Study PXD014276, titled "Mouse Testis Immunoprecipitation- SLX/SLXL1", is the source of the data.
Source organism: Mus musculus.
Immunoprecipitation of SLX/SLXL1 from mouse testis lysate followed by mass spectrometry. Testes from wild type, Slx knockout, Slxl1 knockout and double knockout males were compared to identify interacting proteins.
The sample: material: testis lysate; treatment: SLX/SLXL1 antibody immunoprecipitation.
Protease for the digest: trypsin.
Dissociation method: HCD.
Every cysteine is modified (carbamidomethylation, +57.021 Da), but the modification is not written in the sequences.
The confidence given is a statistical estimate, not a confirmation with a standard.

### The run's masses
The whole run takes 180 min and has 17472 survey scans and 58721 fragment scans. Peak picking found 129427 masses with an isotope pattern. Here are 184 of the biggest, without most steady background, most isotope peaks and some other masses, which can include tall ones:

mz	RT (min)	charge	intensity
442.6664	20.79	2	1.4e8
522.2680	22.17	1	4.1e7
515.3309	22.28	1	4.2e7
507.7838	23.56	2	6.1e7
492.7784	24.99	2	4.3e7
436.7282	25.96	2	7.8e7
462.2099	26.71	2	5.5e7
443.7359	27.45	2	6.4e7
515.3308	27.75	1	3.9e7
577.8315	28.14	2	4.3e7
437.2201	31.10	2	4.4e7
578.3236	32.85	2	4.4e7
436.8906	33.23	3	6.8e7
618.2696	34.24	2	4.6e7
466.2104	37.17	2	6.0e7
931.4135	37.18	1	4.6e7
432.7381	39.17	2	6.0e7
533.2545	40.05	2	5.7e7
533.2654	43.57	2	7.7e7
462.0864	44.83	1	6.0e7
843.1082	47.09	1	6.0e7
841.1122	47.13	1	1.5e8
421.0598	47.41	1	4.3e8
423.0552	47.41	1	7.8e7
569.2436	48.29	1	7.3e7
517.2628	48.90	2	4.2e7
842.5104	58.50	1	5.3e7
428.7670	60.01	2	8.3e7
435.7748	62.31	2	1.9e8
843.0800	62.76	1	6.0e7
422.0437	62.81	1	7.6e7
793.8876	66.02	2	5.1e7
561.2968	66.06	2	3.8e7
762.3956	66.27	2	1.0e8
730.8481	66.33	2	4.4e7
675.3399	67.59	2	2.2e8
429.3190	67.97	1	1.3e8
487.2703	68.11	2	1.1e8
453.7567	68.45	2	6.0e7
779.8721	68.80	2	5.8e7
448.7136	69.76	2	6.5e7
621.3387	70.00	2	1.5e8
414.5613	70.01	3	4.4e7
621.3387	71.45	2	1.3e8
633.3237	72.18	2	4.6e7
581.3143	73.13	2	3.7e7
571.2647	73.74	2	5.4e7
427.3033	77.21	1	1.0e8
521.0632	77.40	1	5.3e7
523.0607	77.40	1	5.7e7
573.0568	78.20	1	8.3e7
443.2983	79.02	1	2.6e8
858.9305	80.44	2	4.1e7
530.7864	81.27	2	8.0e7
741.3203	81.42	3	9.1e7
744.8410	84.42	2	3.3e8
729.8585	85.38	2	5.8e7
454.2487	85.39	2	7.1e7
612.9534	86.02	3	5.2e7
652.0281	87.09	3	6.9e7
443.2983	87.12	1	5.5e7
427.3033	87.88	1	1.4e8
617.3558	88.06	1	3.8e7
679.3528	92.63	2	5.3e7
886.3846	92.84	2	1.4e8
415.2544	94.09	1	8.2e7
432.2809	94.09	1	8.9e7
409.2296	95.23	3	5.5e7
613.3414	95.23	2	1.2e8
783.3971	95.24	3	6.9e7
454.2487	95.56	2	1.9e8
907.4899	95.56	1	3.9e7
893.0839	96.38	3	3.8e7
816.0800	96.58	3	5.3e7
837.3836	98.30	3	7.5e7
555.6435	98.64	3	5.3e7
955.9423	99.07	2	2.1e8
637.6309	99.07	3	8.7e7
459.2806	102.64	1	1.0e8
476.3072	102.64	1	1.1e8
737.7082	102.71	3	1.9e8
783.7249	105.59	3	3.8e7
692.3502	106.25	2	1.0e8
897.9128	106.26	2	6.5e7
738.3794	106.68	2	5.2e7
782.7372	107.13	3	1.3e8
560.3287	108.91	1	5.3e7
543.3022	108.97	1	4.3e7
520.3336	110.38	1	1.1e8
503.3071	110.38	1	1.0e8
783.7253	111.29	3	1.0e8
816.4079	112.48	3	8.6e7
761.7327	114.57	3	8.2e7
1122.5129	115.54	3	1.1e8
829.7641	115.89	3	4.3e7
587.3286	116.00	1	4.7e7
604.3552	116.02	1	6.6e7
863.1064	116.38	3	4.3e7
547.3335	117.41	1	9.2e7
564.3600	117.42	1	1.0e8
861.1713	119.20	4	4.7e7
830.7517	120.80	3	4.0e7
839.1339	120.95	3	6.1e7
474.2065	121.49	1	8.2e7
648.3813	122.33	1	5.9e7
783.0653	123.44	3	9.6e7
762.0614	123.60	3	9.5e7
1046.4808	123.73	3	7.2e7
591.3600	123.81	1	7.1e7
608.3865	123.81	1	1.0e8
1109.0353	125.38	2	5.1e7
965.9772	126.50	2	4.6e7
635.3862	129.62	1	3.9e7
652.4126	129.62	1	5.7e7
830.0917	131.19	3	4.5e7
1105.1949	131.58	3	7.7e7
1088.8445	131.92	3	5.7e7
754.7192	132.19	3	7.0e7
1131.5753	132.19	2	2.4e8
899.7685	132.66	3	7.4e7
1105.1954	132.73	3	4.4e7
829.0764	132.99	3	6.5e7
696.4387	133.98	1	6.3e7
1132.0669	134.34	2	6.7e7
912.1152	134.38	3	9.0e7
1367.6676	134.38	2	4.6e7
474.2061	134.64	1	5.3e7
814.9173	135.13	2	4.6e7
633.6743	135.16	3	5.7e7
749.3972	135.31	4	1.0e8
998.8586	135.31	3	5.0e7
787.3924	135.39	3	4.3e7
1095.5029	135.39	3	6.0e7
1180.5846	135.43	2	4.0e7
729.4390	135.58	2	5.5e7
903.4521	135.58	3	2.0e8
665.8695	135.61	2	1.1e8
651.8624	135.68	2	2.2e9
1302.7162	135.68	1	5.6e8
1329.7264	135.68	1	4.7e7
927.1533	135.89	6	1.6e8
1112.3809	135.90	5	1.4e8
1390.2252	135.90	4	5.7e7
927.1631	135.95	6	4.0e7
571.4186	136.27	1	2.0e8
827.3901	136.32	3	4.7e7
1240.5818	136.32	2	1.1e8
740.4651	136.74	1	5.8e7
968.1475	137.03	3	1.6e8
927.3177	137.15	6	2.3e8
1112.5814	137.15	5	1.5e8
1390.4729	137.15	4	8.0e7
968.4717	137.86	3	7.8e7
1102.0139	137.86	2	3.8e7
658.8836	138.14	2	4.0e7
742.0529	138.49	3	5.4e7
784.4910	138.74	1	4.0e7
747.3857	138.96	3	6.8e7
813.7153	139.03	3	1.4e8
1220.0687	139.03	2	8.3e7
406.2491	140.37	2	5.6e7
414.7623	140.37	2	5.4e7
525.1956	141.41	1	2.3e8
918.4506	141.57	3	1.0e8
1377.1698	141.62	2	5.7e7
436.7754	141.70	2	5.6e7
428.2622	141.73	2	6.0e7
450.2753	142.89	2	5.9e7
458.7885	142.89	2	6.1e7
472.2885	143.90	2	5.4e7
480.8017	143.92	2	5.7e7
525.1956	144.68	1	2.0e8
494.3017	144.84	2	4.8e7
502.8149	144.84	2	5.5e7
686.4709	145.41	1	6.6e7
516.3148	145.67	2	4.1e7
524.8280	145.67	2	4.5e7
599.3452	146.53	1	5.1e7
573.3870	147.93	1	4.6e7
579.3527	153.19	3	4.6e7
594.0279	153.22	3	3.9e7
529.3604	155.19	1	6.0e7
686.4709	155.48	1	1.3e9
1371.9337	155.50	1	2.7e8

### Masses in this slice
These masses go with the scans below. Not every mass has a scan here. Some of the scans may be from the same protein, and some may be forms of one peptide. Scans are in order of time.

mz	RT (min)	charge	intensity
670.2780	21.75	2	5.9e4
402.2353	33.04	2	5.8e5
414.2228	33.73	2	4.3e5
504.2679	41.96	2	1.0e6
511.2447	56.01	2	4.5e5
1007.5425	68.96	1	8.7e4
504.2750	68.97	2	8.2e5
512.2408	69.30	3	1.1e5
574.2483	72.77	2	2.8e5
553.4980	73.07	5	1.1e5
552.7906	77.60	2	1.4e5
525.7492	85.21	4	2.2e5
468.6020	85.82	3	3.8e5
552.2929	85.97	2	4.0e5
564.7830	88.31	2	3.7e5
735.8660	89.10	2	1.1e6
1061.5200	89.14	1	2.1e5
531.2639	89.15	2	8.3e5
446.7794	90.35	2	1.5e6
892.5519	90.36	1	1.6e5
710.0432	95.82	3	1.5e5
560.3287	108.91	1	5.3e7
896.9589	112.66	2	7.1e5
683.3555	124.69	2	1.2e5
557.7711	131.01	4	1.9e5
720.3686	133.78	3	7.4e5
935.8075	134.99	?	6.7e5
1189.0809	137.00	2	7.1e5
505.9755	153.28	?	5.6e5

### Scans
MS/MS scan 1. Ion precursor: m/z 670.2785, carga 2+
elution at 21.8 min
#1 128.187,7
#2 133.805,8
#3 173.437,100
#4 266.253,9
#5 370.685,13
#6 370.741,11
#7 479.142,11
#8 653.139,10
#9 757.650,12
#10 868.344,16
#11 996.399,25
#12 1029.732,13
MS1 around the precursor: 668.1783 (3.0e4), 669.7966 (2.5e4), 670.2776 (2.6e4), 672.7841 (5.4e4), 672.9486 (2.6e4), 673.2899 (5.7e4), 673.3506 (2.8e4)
Shortlist:
- SGAQGASGCQCTR [60%]
Annotated peaks: 868.344 = y7 | 996.399 = y9

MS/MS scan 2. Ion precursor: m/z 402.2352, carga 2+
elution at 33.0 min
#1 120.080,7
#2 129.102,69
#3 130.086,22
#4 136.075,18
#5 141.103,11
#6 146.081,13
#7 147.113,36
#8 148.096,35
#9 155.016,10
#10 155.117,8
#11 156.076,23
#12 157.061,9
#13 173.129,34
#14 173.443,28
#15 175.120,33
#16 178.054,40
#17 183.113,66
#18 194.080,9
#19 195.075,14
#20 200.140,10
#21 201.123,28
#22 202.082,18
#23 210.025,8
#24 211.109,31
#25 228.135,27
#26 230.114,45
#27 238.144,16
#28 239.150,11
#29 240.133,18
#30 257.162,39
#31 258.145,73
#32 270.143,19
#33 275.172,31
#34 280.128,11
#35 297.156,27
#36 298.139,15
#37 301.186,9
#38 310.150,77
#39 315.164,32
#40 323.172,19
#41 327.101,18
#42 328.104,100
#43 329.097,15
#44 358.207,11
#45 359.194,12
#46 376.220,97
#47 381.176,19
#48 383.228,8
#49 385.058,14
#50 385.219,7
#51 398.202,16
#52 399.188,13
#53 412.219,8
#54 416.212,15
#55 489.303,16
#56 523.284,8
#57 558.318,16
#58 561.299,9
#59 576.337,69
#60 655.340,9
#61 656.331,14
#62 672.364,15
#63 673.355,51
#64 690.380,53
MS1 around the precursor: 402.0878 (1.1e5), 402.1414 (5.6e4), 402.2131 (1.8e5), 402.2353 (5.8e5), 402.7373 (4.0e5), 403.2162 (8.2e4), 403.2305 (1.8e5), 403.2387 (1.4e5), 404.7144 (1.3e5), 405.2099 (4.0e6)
Shortlist:
- LNSLTQK [99%]
Annotated peaks: 129.102 = y1-H2O | 130.086 = y1-NH3 | 147.113 = y1 | 200.140 = a2 | 211.109 = b2-NH3 | 228.135 = b2 | 257.162 = y2-H2O | 258.145 = y2-NH3 | 275.172 = y2 | 297.156 = b3-H2O | 298.139 = b3-NH3 | 315.164 = b3 | 358.207 = y3-H2O | 359.194 = y3-NH3 | 376.220 = y3 | 416.212 = NSLT internal | 489.303 = y4 | 576.337 = y5 | 672.364 = y6-H2O | 673.355 = y6-NH3 | 690.380 = y6

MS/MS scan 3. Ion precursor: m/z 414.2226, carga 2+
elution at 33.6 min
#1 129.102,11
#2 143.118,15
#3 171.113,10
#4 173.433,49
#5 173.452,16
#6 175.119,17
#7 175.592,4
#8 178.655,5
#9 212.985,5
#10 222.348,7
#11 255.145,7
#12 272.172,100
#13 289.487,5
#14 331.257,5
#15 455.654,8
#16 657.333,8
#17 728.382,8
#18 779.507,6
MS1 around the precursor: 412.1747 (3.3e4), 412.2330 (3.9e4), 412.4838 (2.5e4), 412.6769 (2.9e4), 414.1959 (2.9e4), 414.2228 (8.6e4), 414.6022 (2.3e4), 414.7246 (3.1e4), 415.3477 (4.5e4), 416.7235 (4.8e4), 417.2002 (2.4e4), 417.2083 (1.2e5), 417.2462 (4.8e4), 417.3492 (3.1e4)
Shortlist:
- VAGVNDPR [99%]
Annotated peaks: 143.118 = a2 | 171.113 = b2 | 175.119 = y1 | 255.145 = y2-NH3 | 272.172 = y2 | 657.333 = y6

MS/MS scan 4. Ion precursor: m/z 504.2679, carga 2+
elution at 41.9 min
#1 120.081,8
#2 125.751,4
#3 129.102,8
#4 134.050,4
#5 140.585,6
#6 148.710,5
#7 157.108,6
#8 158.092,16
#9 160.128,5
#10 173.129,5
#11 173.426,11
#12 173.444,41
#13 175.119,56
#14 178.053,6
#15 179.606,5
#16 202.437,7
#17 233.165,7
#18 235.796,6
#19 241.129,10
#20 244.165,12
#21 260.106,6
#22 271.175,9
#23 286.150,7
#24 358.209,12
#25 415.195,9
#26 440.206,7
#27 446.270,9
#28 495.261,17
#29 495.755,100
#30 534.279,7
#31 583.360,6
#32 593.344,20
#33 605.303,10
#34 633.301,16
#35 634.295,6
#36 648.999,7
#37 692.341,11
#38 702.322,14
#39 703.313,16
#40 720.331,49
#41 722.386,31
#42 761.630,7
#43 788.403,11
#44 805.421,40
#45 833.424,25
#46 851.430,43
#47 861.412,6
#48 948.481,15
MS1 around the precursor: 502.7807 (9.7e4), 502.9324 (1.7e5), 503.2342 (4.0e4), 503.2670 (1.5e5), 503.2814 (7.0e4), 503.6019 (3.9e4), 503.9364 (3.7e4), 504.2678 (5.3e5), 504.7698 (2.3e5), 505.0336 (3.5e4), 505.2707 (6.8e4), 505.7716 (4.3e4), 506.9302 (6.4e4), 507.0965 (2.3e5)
Shortlist:
- REEFASIR [99%]
Annotated peaks: 120.081 = F immonium | 157.108 = y1-H2O | 158.092 = y1-NH3 | 175.119 = y1 | 271.175 = y2-NH3 | 286.150 = b2 | 358.209 = y3-NH3 | 415.195 = b3 | 446.270 = y4 | 495.261 = precursor-H2O^2 | 495.755 = precursor-NH3^2 | 593.344 = y5 | 605.303 = a5 | 633.301 = b5 | 692.341 = a6 | 702.322 = b6-H2O | 703.313 = b6-NH3 | 720.331 = b6 | 722.386 = y6 | 805.421 = a7 | 833.424 = b7 | 851.430 = y7

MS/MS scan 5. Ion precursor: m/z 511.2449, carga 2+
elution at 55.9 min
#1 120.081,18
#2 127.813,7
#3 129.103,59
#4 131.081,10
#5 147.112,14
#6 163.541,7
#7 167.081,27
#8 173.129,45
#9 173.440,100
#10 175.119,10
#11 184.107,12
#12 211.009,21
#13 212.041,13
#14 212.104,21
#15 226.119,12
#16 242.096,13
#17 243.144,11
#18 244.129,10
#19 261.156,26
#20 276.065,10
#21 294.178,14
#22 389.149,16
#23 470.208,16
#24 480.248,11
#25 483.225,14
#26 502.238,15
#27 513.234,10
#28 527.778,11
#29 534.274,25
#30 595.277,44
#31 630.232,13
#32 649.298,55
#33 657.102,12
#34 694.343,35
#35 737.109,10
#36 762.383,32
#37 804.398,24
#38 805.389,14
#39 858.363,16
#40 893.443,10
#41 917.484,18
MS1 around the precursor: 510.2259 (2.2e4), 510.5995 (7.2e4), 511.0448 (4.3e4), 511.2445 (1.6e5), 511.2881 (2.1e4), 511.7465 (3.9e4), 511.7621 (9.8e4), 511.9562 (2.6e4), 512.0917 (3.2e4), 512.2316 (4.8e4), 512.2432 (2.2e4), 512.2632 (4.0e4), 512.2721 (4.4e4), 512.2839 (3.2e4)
Shortlist:
- QMIDCLNK [99%]
Annotated peaks: 129.103 = y1-H2O | 147.112 = y1 | 242.096 = b2-H2O | 243.144 = y2-H2O | 244.129 = y2-NH3 | 261.156 = y2 | 389.149 = IDC internal | 470.208 = b4-H2O | 502.238 = precursor-H2O^2 | 534.274 = y4 | 630.232 = b5-H2O | 649.298 = y5 | 762.383 = y6

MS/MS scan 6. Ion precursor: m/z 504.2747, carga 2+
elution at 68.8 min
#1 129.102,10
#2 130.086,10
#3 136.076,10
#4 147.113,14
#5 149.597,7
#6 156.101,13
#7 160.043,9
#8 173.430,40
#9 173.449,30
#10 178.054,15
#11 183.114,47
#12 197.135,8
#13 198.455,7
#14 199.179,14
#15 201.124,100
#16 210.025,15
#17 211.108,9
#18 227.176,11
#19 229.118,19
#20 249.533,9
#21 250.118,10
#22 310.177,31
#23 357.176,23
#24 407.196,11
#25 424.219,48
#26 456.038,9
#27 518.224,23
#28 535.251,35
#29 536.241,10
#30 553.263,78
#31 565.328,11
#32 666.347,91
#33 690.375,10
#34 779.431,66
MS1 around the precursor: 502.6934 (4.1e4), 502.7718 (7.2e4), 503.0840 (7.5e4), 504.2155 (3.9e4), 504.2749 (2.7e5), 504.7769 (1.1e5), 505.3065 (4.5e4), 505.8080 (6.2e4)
Shortlist:
- EVLLENYK [99%]
Annotated peaks: 129.102 = y1-H2O | 130.086 = y1-NH3 | 136.076 = Y immonium | 147.113 = y1 | 199.179 = LL-CO internal | 201.124 = a2 | 211.108 = b2-H2O | 227.176 = LL internal | 229.118 = b2 | 310.177 = y2 | 357.176 = LEN internal | 407.196 = y3-NH3 | 424.219 = y3 | 535.251 = y4-H2O | 536.241 = y4-NH3 | 553.263 = y4 | 666.347 = y5 | 779.431 = y6

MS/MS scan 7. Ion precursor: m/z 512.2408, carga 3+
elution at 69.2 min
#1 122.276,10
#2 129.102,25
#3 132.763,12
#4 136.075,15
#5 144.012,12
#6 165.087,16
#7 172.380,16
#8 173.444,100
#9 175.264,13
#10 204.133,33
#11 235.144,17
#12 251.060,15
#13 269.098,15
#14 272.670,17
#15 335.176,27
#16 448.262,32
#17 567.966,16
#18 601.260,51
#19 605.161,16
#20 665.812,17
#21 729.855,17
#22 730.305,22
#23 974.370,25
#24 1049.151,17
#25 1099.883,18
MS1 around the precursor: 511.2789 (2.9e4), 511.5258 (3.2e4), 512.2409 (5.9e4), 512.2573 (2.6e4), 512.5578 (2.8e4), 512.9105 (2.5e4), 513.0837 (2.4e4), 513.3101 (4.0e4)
Shortlist:
- AREEDEEDLLMGK [99%]
Annotated peaks: 129.102 = y1-H2O | 204.133 = y2 | 335.176 = y3 | 448.262 = y4 | 601.260 = b5 | 730.305 = b6 | 974.370 = b8

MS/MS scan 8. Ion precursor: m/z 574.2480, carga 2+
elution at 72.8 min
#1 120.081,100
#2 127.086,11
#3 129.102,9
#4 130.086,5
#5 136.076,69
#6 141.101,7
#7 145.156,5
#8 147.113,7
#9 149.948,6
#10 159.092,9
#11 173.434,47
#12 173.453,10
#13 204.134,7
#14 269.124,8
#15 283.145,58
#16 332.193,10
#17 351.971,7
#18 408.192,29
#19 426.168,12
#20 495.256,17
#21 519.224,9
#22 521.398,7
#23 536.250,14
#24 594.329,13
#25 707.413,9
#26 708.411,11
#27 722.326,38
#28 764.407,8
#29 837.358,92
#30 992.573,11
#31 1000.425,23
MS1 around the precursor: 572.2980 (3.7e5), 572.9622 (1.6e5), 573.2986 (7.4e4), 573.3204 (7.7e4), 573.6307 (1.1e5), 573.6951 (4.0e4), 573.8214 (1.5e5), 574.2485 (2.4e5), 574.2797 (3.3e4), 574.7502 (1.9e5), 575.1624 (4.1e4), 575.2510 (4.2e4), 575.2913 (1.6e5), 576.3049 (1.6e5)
Shortlist:
- FYDWQCTK [99%]
Annotated peaks: 120.081 = F immonium | 129.102 = y1-H2O | 130.086 = y1-NH3 | 136.076 = Y immonium | 147.113 = y1 | 159.092 = W immonium | 283.145 = a2 | 408.192 = y3 | 426.168 = b3 | 519.224 = y4-NH3 | 536.250 = y4 | 722.326 = y5 | 837.358 = y6 | 1000.425 = y7

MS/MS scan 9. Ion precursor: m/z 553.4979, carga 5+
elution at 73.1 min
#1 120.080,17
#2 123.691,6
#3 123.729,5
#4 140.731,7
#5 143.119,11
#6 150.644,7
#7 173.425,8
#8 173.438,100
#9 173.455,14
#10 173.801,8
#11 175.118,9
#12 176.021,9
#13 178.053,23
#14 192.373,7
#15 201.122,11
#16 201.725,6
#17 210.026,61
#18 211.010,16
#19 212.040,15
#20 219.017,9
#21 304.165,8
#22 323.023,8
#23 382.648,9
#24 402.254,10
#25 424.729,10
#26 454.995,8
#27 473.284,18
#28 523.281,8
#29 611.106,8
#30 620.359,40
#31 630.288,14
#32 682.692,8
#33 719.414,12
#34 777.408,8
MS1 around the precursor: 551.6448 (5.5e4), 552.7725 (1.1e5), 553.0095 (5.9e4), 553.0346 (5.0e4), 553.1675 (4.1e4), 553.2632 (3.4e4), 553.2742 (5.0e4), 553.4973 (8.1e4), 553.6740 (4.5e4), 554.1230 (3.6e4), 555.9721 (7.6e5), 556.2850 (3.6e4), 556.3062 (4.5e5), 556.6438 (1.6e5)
Shortlist:
- GLHTLHSANIIHGSLHQNNVFALNR [60%]
Annotated peaks: 120.080 = F immonium | 143.119 = a2 | 175.118 = y1 | 402.254 = y3 | 473.284 = y4 | 620.359 = y5 | 719.414 = y6

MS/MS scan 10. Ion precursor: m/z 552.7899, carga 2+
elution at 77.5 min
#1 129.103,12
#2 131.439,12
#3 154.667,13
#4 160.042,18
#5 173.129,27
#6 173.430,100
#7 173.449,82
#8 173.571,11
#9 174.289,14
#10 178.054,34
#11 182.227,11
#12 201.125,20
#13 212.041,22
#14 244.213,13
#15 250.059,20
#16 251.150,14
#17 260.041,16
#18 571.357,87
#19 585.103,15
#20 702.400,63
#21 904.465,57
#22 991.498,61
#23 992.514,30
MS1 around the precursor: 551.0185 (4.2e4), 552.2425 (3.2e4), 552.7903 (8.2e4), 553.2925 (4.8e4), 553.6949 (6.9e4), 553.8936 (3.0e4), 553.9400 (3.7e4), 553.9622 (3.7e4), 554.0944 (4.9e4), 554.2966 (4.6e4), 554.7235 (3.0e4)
Shortlist:
- ISSDMPVSLR [90%]
Annotated peaks: 173.129 = a2 | 201.125 = b2 | 571.357 = y5 | 702.400 = y6 | 904.465 = y8 | 991.498 = y9

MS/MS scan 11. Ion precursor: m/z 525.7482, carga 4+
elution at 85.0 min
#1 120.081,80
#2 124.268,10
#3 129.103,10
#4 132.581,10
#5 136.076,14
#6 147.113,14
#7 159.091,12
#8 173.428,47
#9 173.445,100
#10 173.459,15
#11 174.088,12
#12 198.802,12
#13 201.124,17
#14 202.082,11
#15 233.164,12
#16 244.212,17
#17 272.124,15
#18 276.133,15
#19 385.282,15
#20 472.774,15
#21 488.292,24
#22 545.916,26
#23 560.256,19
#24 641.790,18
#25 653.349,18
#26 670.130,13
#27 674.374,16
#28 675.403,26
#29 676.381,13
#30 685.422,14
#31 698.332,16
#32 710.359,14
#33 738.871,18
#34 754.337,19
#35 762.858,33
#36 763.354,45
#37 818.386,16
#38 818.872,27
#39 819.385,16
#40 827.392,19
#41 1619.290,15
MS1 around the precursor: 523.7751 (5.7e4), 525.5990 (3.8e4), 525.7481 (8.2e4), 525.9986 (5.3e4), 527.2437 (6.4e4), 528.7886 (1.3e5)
Shortlist:
- NSVFQEIYHEREEYEK [90%]
Annotated peaks: 120.081 = F immonium | 129.103 = y1-H2O | 136.076 = Y immonium | 147.113 = y1 | 174.088 = a2 | 202.082 = b2 | 560.256 = y8^2 | 641.790 = y9^2 | 698.332 = y10^2 | 754.337 = y11-NH3^2 | 762.858 = y11^2 | 763.354 = y11^2 M+1

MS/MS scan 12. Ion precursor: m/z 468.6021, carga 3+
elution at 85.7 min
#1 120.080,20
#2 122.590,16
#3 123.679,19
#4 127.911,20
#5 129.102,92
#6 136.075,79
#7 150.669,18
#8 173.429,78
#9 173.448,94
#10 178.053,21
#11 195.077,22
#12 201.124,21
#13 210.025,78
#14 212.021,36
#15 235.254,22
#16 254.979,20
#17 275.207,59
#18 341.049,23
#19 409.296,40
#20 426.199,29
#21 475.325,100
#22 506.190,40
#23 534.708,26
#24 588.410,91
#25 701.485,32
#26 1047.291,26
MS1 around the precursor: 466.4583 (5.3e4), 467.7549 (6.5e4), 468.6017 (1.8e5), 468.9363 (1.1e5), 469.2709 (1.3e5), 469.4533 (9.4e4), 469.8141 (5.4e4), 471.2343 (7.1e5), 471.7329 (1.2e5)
Shortlist:
- NPNVDYLLSIKK [90%]
Annotated peaks: 129.102 = y1-H2O | 136.075 = Y immonium | 195.077 = b2-NH3 | 275.207 = y2 | 426.199 = PNVD internal | 475.325 = y4 | 588.410 = y5 | 701.485 = y6

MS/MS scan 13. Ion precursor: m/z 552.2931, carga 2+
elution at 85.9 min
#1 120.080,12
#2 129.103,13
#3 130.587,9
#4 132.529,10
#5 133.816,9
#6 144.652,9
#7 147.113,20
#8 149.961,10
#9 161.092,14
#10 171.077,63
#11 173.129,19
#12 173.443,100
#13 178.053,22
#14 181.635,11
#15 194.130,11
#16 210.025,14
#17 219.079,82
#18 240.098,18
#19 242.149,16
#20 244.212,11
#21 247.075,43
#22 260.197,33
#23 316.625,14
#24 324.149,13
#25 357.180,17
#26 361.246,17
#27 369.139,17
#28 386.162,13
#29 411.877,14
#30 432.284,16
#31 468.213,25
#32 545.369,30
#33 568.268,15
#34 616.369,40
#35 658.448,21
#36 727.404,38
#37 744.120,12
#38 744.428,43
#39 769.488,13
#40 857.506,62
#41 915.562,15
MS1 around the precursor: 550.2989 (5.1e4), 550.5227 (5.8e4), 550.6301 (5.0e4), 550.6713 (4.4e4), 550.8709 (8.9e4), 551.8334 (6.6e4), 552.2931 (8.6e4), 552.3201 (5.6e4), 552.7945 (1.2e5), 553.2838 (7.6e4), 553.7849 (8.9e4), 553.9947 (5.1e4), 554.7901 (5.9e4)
Shortlist:
- DMLQEQVLK [99%]
Annotated peaks: 129.103 = y1-H2O | 147.113 = y1 | 219.079 = a2 | 247.075 = b2 | 260.197 = y2 | 357.180 = EQV internal | 616.369 = y5 | 727.404 = y6-NH3 | 744.428 = y6 | 857.506 = y7
Likely interfering peptide: STEQILATLK (2+, m/z 552.32): 361.246 = y3 | 432.284 = y4 | 545.369 = y5 | 658.448 = y6

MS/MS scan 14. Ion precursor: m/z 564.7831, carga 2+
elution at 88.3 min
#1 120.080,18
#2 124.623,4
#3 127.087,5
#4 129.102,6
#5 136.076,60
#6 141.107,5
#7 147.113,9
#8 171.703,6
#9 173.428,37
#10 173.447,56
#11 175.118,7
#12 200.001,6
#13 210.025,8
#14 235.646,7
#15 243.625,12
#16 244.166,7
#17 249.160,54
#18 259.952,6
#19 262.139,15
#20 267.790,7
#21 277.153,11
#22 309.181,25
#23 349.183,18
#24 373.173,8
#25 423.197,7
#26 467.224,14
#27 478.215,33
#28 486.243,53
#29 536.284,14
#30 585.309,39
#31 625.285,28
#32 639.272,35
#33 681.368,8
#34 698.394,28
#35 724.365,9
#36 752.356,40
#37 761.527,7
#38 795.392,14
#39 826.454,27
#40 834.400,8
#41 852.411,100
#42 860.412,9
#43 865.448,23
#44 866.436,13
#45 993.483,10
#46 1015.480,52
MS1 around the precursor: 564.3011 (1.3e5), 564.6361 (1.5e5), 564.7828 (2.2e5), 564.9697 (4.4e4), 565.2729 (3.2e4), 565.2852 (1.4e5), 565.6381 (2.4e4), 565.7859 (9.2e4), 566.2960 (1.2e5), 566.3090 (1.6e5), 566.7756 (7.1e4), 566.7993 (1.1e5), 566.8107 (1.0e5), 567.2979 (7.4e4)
Shortlist:
- IYGGLFSEDK [99%]
Annotated peaks: 120.080 = F immonium | 129.102 = y1-H2O | 136.076 = Y immonium | 147.113 = y1 | 249.160 = a2 | 262.139 = y2 | 277.153 = b2 | 373.173 = y3-H2O | 478.215 = y4 | 625.285 = y5 | 795.392 = y7 | 834.400 = y8-H2O | 852.411 = y8 | 1015.480 = y9
Likely interfering peptide: DTLHGDIIQLVHSSR (3+, m/z 564.30): 175.118 = y1 | 349.183 = y3 | 467.224 = b4 | 486.243 = y4 | 585.309 = y5 | 639.272 = b6 | 698.394 = y6 | 752.356 = b7 | 826.454 = y7 | 865.448 = b8

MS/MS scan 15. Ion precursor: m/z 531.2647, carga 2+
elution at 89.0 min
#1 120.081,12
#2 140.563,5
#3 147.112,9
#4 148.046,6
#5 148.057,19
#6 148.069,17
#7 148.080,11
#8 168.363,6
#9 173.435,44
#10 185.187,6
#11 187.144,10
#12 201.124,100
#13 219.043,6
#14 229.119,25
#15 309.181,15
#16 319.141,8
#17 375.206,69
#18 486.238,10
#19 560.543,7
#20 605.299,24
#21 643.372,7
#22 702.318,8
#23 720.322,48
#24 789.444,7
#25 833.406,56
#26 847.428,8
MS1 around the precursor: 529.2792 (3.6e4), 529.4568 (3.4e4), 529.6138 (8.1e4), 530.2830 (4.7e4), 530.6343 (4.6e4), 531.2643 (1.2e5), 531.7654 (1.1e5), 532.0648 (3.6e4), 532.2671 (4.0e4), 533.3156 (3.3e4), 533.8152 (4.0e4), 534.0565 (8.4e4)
Shortlist:
- DLLDTEPMK [99%]
Annotated peaks: 147.112 = y1 | 201.124 = a2 | 229.119 = b2 | 375.206 = y3 | 486.238 = y4-H2O | 605.299 = y5 | 702.318 = y6-H2O | 720.322 = y6 | 833.406 = y7

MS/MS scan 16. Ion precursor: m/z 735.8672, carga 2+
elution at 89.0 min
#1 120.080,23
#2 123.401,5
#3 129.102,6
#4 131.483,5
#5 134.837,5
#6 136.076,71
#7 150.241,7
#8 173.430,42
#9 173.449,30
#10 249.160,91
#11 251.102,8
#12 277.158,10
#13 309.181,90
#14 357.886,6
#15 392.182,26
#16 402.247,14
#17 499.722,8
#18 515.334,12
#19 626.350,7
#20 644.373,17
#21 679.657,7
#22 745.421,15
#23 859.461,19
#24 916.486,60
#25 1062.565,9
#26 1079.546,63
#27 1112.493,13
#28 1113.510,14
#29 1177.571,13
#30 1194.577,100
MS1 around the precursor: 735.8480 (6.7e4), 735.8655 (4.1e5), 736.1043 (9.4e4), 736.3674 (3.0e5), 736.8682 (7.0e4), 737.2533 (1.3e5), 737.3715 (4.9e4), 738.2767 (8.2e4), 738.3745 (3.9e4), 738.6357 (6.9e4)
Shortlist:
- YIDYGNTEILNR [99%]
Annotated peaks: 136.076 = Y immonium | 249.160 = a2 | 277.158 = b2 | 392.182 = b3 | 402.247 = y3 | 515.334 = y4 | 644.373 = y5 | 745.421 = y6 | 859.461 = y7 | 916.486 = y8 | 1079.546 = y9 | 1194.577 = y10

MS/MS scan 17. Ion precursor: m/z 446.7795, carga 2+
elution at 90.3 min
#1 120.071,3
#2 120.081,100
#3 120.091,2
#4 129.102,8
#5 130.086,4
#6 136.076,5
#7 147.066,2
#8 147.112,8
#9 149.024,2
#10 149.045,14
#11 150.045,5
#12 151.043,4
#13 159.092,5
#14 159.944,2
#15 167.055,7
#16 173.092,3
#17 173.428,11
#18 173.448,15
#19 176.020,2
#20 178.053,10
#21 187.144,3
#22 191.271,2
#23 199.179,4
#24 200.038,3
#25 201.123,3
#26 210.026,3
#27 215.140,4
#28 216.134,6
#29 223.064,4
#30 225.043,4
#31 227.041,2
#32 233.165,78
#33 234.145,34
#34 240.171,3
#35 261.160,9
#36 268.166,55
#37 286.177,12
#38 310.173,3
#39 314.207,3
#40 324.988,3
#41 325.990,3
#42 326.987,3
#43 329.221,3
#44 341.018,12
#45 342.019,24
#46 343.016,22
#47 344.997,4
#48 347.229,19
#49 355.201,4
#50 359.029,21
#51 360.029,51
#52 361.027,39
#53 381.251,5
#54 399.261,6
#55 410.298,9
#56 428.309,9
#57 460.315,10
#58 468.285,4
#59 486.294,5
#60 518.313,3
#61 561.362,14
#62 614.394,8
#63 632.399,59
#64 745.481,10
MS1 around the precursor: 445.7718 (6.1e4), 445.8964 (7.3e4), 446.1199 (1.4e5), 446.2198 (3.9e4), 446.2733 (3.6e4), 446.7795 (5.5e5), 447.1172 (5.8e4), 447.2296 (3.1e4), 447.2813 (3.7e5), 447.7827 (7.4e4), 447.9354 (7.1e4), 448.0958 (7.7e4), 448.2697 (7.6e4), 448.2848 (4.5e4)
Shortlist:
- FIATLLSK [99%]
Annotated peaks: 120.081 = F immonium | 129.102 = y1-H2O | 130.086 = y1-NH3 | 147.112 = y1 | 173.092 = AT internal | 187.144 = TL-CO internal | 201.123 = LS internal | 215.140 = TL internal | 216.134 = y2-H2O | 233.165 = a2 | 234.145 = y2 | 261.160 = b2 | 268.166 = IAT-H2O internal | 286.177 = IAT internal | 314.207 = LLS internal | 329.221 = y3-H2O | 347.229 = y3 | 399.261 = IATL internal | 460.315 = y4 | 561.362 = y5 | 614.394 = y6-H2O | 632.399 = y6 | 745.481 = y7

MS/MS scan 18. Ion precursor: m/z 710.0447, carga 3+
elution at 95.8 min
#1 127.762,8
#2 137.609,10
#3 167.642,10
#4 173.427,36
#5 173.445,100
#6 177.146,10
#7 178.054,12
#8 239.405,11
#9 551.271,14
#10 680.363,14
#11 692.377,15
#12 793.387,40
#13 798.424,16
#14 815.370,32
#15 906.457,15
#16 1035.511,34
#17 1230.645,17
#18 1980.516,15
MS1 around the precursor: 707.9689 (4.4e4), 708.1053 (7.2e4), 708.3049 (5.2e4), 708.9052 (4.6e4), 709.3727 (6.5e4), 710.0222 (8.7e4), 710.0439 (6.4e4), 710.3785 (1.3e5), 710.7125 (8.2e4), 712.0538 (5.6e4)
Shortlist: no confident match

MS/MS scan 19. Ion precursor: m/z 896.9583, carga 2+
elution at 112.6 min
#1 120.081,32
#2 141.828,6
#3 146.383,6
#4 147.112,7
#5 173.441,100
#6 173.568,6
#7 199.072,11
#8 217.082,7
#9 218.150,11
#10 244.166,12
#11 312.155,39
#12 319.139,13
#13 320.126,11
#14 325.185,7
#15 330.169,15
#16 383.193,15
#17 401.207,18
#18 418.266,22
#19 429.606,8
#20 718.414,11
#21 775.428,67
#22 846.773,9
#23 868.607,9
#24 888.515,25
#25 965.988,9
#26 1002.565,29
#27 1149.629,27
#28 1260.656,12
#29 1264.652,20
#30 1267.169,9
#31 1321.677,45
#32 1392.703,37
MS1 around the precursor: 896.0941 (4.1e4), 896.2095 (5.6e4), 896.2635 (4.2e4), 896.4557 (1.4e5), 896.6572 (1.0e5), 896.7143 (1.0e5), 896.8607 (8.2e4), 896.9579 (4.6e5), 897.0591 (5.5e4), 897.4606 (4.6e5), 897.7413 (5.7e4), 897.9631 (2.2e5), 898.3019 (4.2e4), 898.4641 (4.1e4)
Shortlist:
- ESLAAGDFNLGSNVSLAK [99%]
Annotated peaks: 120.081 = F immonium | 147.112 = y1 | 199.072 = b2-H2O | 217.082 = b2 | 218.150 = y2 | 312.155 = b3-H2O | 320.126 = GDF internal | 330.169 = b3 | 383.193 = b4-H2O | 401.207 = b4 | 418.266 = y4 | 718.414 = y7 | 775.428 = y8 | 888.515 = y9 | 1002.565 = y10 | 1149.629 = y11 | 1264.652 = y12 | 1321.677 = y13 | 1392.703 = y14

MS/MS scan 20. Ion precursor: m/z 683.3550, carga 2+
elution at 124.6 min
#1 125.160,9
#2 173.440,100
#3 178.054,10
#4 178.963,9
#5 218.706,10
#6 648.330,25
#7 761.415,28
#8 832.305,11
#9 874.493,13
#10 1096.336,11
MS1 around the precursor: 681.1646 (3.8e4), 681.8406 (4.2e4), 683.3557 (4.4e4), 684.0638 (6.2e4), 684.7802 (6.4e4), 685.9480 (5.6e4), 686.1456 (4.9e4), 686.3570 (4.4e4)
Shortlist:
- QFDTLLASLDSR [90%]
Annotated peaks: 648.330 = y6 | 761.415 = y7 | 874.493 = y8

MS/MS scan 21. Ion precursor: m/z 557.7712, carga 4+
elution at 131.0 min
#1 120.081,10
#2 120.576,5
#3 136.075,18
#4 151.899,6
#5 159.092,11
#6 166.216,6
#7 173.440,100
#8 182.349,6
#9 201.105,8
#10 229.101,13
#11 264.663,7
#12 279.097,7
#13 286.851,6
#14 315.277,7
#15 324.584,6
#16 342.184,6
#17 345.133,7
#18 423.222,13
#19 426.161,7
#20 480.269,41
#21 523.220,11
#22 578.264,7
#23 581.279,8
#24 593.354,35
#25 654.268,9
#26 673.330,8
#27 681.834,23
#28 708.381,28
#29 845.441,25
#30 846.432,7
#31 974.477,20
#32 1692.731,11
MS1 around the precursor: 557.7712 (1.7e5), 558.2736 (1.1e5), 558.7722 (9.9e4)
Shortlist:
- YDFPMLVTTWEHDLPAHR [99%]
Annotated peaks: 120.081 = F immonium | 136.075 = Y immonium | 159.092 = W immonium | 201.105 = PM-CO internal | 229.101 = PM internal | 279.097 = b2 | 342.184 = PML internal | 423.222 = y7^2 | 426.161 = b3 | 480.269 = y4 | 523.220 = b4 | 593.354 = y5 | 654.268 = b5 | 681.834 = y11^2 | 708.381 = y6 | 845.441 = y7 | 974.477 = y8

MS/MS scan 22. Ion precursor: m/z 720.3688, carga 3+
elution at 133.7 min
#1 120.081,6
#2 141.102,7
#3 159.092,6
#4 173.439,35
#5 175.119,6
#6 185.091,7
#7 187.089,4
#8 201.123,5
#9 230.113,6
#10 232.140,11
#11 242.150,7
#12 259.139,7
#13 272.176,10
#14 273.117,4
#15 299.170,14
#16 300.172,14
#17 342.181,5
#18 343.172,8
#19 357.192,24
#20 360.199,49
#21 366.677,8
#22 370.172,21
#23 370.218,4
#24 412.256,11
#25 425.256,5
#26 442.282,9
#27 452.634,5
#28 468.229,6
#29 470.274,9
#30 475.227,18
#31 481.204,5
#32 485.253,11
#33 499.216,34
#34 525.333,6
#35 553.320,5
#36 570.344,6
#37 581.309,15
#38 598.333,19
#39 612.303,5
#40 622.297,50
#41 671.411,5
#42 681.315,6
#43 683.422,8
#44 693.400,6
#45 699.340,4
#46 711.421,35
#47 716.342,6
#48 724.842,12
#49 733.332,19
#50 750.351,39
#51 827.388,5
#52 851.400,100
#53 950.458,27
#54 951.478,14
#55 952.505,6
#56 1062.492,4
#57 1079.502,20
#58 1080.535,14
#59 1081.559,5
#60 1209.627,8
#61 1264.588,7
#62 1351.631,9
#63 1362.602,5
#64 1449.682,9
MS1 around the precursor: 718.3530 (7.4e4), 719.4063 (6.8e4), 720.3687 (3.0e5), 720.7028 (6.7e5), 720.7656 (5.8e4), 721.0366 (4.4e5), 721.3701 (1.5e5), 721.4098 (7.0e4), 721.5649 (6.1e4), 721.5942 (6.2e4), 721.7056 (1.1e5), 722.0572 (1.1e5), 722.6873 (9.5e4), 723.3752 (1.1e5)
Shortlist:
- LWGLQIPSGQEVTQFDQGR [99%]
Annotated peaks: 120.081 = F immonium | 159.092 = W immonium | 175.119 = y1 | 185.091 = PS internal | 201.123 = VT internal | 230.113 = TQ internal | 232.140 = y2 | 242.150 = LQ internal | 272.176 = a2 | 273.117 = SGQ internal | 299.170 = GLQ internal | 300.172 = b2 | 343.172 = y3-NH3 | 357.192 = b3 | 360.199 = y3 | 366.677 = y6-H2O^2 | 370.172 = PSGQ internal | 412.256 = GLQI internal | 442.282 = a4 | 470.274 = b4 | 475.227 = y4 | 485.253 = WGLQ internal | 499.216 = PSGQE internal | 570.344 = a5 | 581.309 = b5-NH3 | 598.333 = b5 | 622.297 = y5 | 683.422 = a6 | 693.400 = b6-H2O | 711.421 = b6 | 716.342 = y13-NH3^2 | 724.842 = y13^2 | 733.332 = y6-NH3 | 750.351 = y6 | 851.400 = y7 | 950.458 = y8 | 1062.492 = y9-NH3 | 1079.502 = y9 | 1209.627 = b11 | 1264.588 = y11 | 1351.631 = y12

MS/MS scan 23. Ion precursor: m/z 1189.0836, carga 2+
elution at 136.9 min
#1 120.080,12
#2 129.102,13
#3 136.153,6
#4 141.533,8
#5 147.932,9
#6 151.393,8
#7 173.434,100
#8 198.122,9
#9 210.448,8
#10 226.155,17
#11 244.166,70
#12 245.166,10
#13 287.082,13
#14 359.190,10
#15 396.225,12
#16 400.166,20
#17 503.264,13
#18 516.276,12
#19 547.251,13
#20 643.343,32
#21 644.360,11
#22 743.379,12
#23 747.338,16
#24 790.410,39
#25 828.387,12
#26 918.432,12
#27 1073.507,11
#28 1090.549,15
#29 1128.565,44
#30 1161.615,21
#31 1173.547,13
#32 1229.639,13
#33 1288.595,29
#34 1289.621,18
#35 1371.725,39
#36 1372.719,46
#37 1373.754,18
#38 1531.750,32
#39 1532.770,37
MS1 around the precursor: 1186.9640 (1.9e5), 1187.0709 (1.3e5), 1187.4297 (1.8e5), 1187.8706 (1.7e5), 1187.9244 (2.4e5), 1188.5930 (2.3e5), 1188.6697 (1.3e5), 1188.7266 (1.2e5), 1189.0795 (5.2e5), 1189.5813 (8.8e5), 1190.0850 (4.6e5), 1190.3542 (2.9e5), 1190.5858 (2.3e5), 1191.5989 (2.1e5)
Shortlist:
- IGCSLSEVCPLANSVFGNLDPK [90%]
Annotated peaks: 120.080 = F immonium | 129.102 = y1-H2O | 226.155 = y2-H2O | 244.166 = y2 | 245.166 = y2 M+1 | 359.190 = y3 | 396.225 = PLAN internal | 400.166 = b4-H2O | 643.343 = y6 | 747.338 = b7 | 790.410 = y7 | 828.387 = b8-H2O | 1073.507 = y10-NH3 | 1090.549 = y10 | 1371.725 = y13 | 1372.719 = y13 M+1 | 1531.750 = y14

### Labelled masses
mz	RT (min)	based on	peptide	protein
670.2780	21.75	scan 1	SGAQGASGCQCTR (uncertain)	Rnf17, if the peptide is right
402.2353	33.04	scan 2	LNSLTQK	Stk31
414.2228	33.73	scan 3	VAGVNDPR	Irgc
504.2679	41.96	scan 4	REEFASIR	Stk31
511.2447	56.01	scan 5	QMIDCLNK	Stk31
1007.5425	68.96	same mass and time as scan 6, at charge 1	EVLLENYK	Stk31
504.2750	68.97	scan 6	EVLLENYK	Stk31
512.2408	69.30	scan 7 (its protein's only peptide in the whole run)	AREEDEEDLLMGK	Calr3 (rests on one peptide)
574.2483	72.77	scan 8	FYDWQCTK	Stk31
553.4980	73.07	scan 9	GLHTLHSANIIHGSLHQNNVFALNR (uncertain)	Stk31, if the peptide is right
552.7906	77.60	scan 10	ISSDMPVSLR	Rnf17
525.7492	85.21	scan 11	NSVFQEIYHEREEYEK	Stk31
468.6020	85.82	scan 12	NPNVDYLLSIKK	Stk31
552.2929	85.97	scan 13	DMLQEQVLK	Irgc
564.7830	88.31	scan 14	IYGGLFSEDK	Stk31
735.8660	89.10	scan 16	YIDYGNTEILNR	Stk31
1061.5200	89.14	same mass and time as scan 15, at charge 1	DLLDTEPMK	Stk31
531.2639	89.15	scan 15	DLLDTEPMK	Stk31
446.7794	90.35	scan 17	FIATLLSK	Stk31
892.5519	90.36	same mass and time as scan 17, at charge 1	FIATLLSK	Stk31
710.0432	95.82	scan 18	no label	-
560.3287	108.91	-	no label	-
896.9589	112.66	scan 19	ESLAAGDFNLGSNVSLAK	Stk31
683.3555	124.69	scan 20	QFDTLLASLDSR	Rnf17
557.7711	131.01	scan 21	YDFPMLVTTWEHDLPAHR	Irgc
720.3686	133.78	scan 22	LWGLQIPSGQEVTQFDQGR	Stk31
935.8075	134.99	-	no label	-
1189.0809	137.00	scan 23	IGCSLSEVCPLANSVFGNLDPK	Stk31
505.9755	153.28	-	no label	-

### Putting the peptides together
- Scans 2, 4, 5, 6, 8, 11, 12, 14, 15, 16, 17, 19, 22 and 23: 14 peptides of Serine/threonine-protein kinase 31 (Stk31, Q99MW1). These scans cover residues 61-82, 84-93, 113-124, 145-163, 282-299, 318-325, 499-514, 599-606, 616-635, 677-699 and 730-738 of its 1018 residues. Scan 9 may belong here too.
- Scans 3, 13 and 21: 3 peptides of Interferon-inducible GTPase 5 (Irgc, Q8C262). These scans cover residues 203-210, 222-239 and 260-268 of its 412 residues.
- Scans 10 and 20: 2 peptides of RING finger protein 17 (Rnf17, Q99MV7). These scans cover residues 188-199 and 656-665 of its 1640 residues. Scan 1 may belong here too.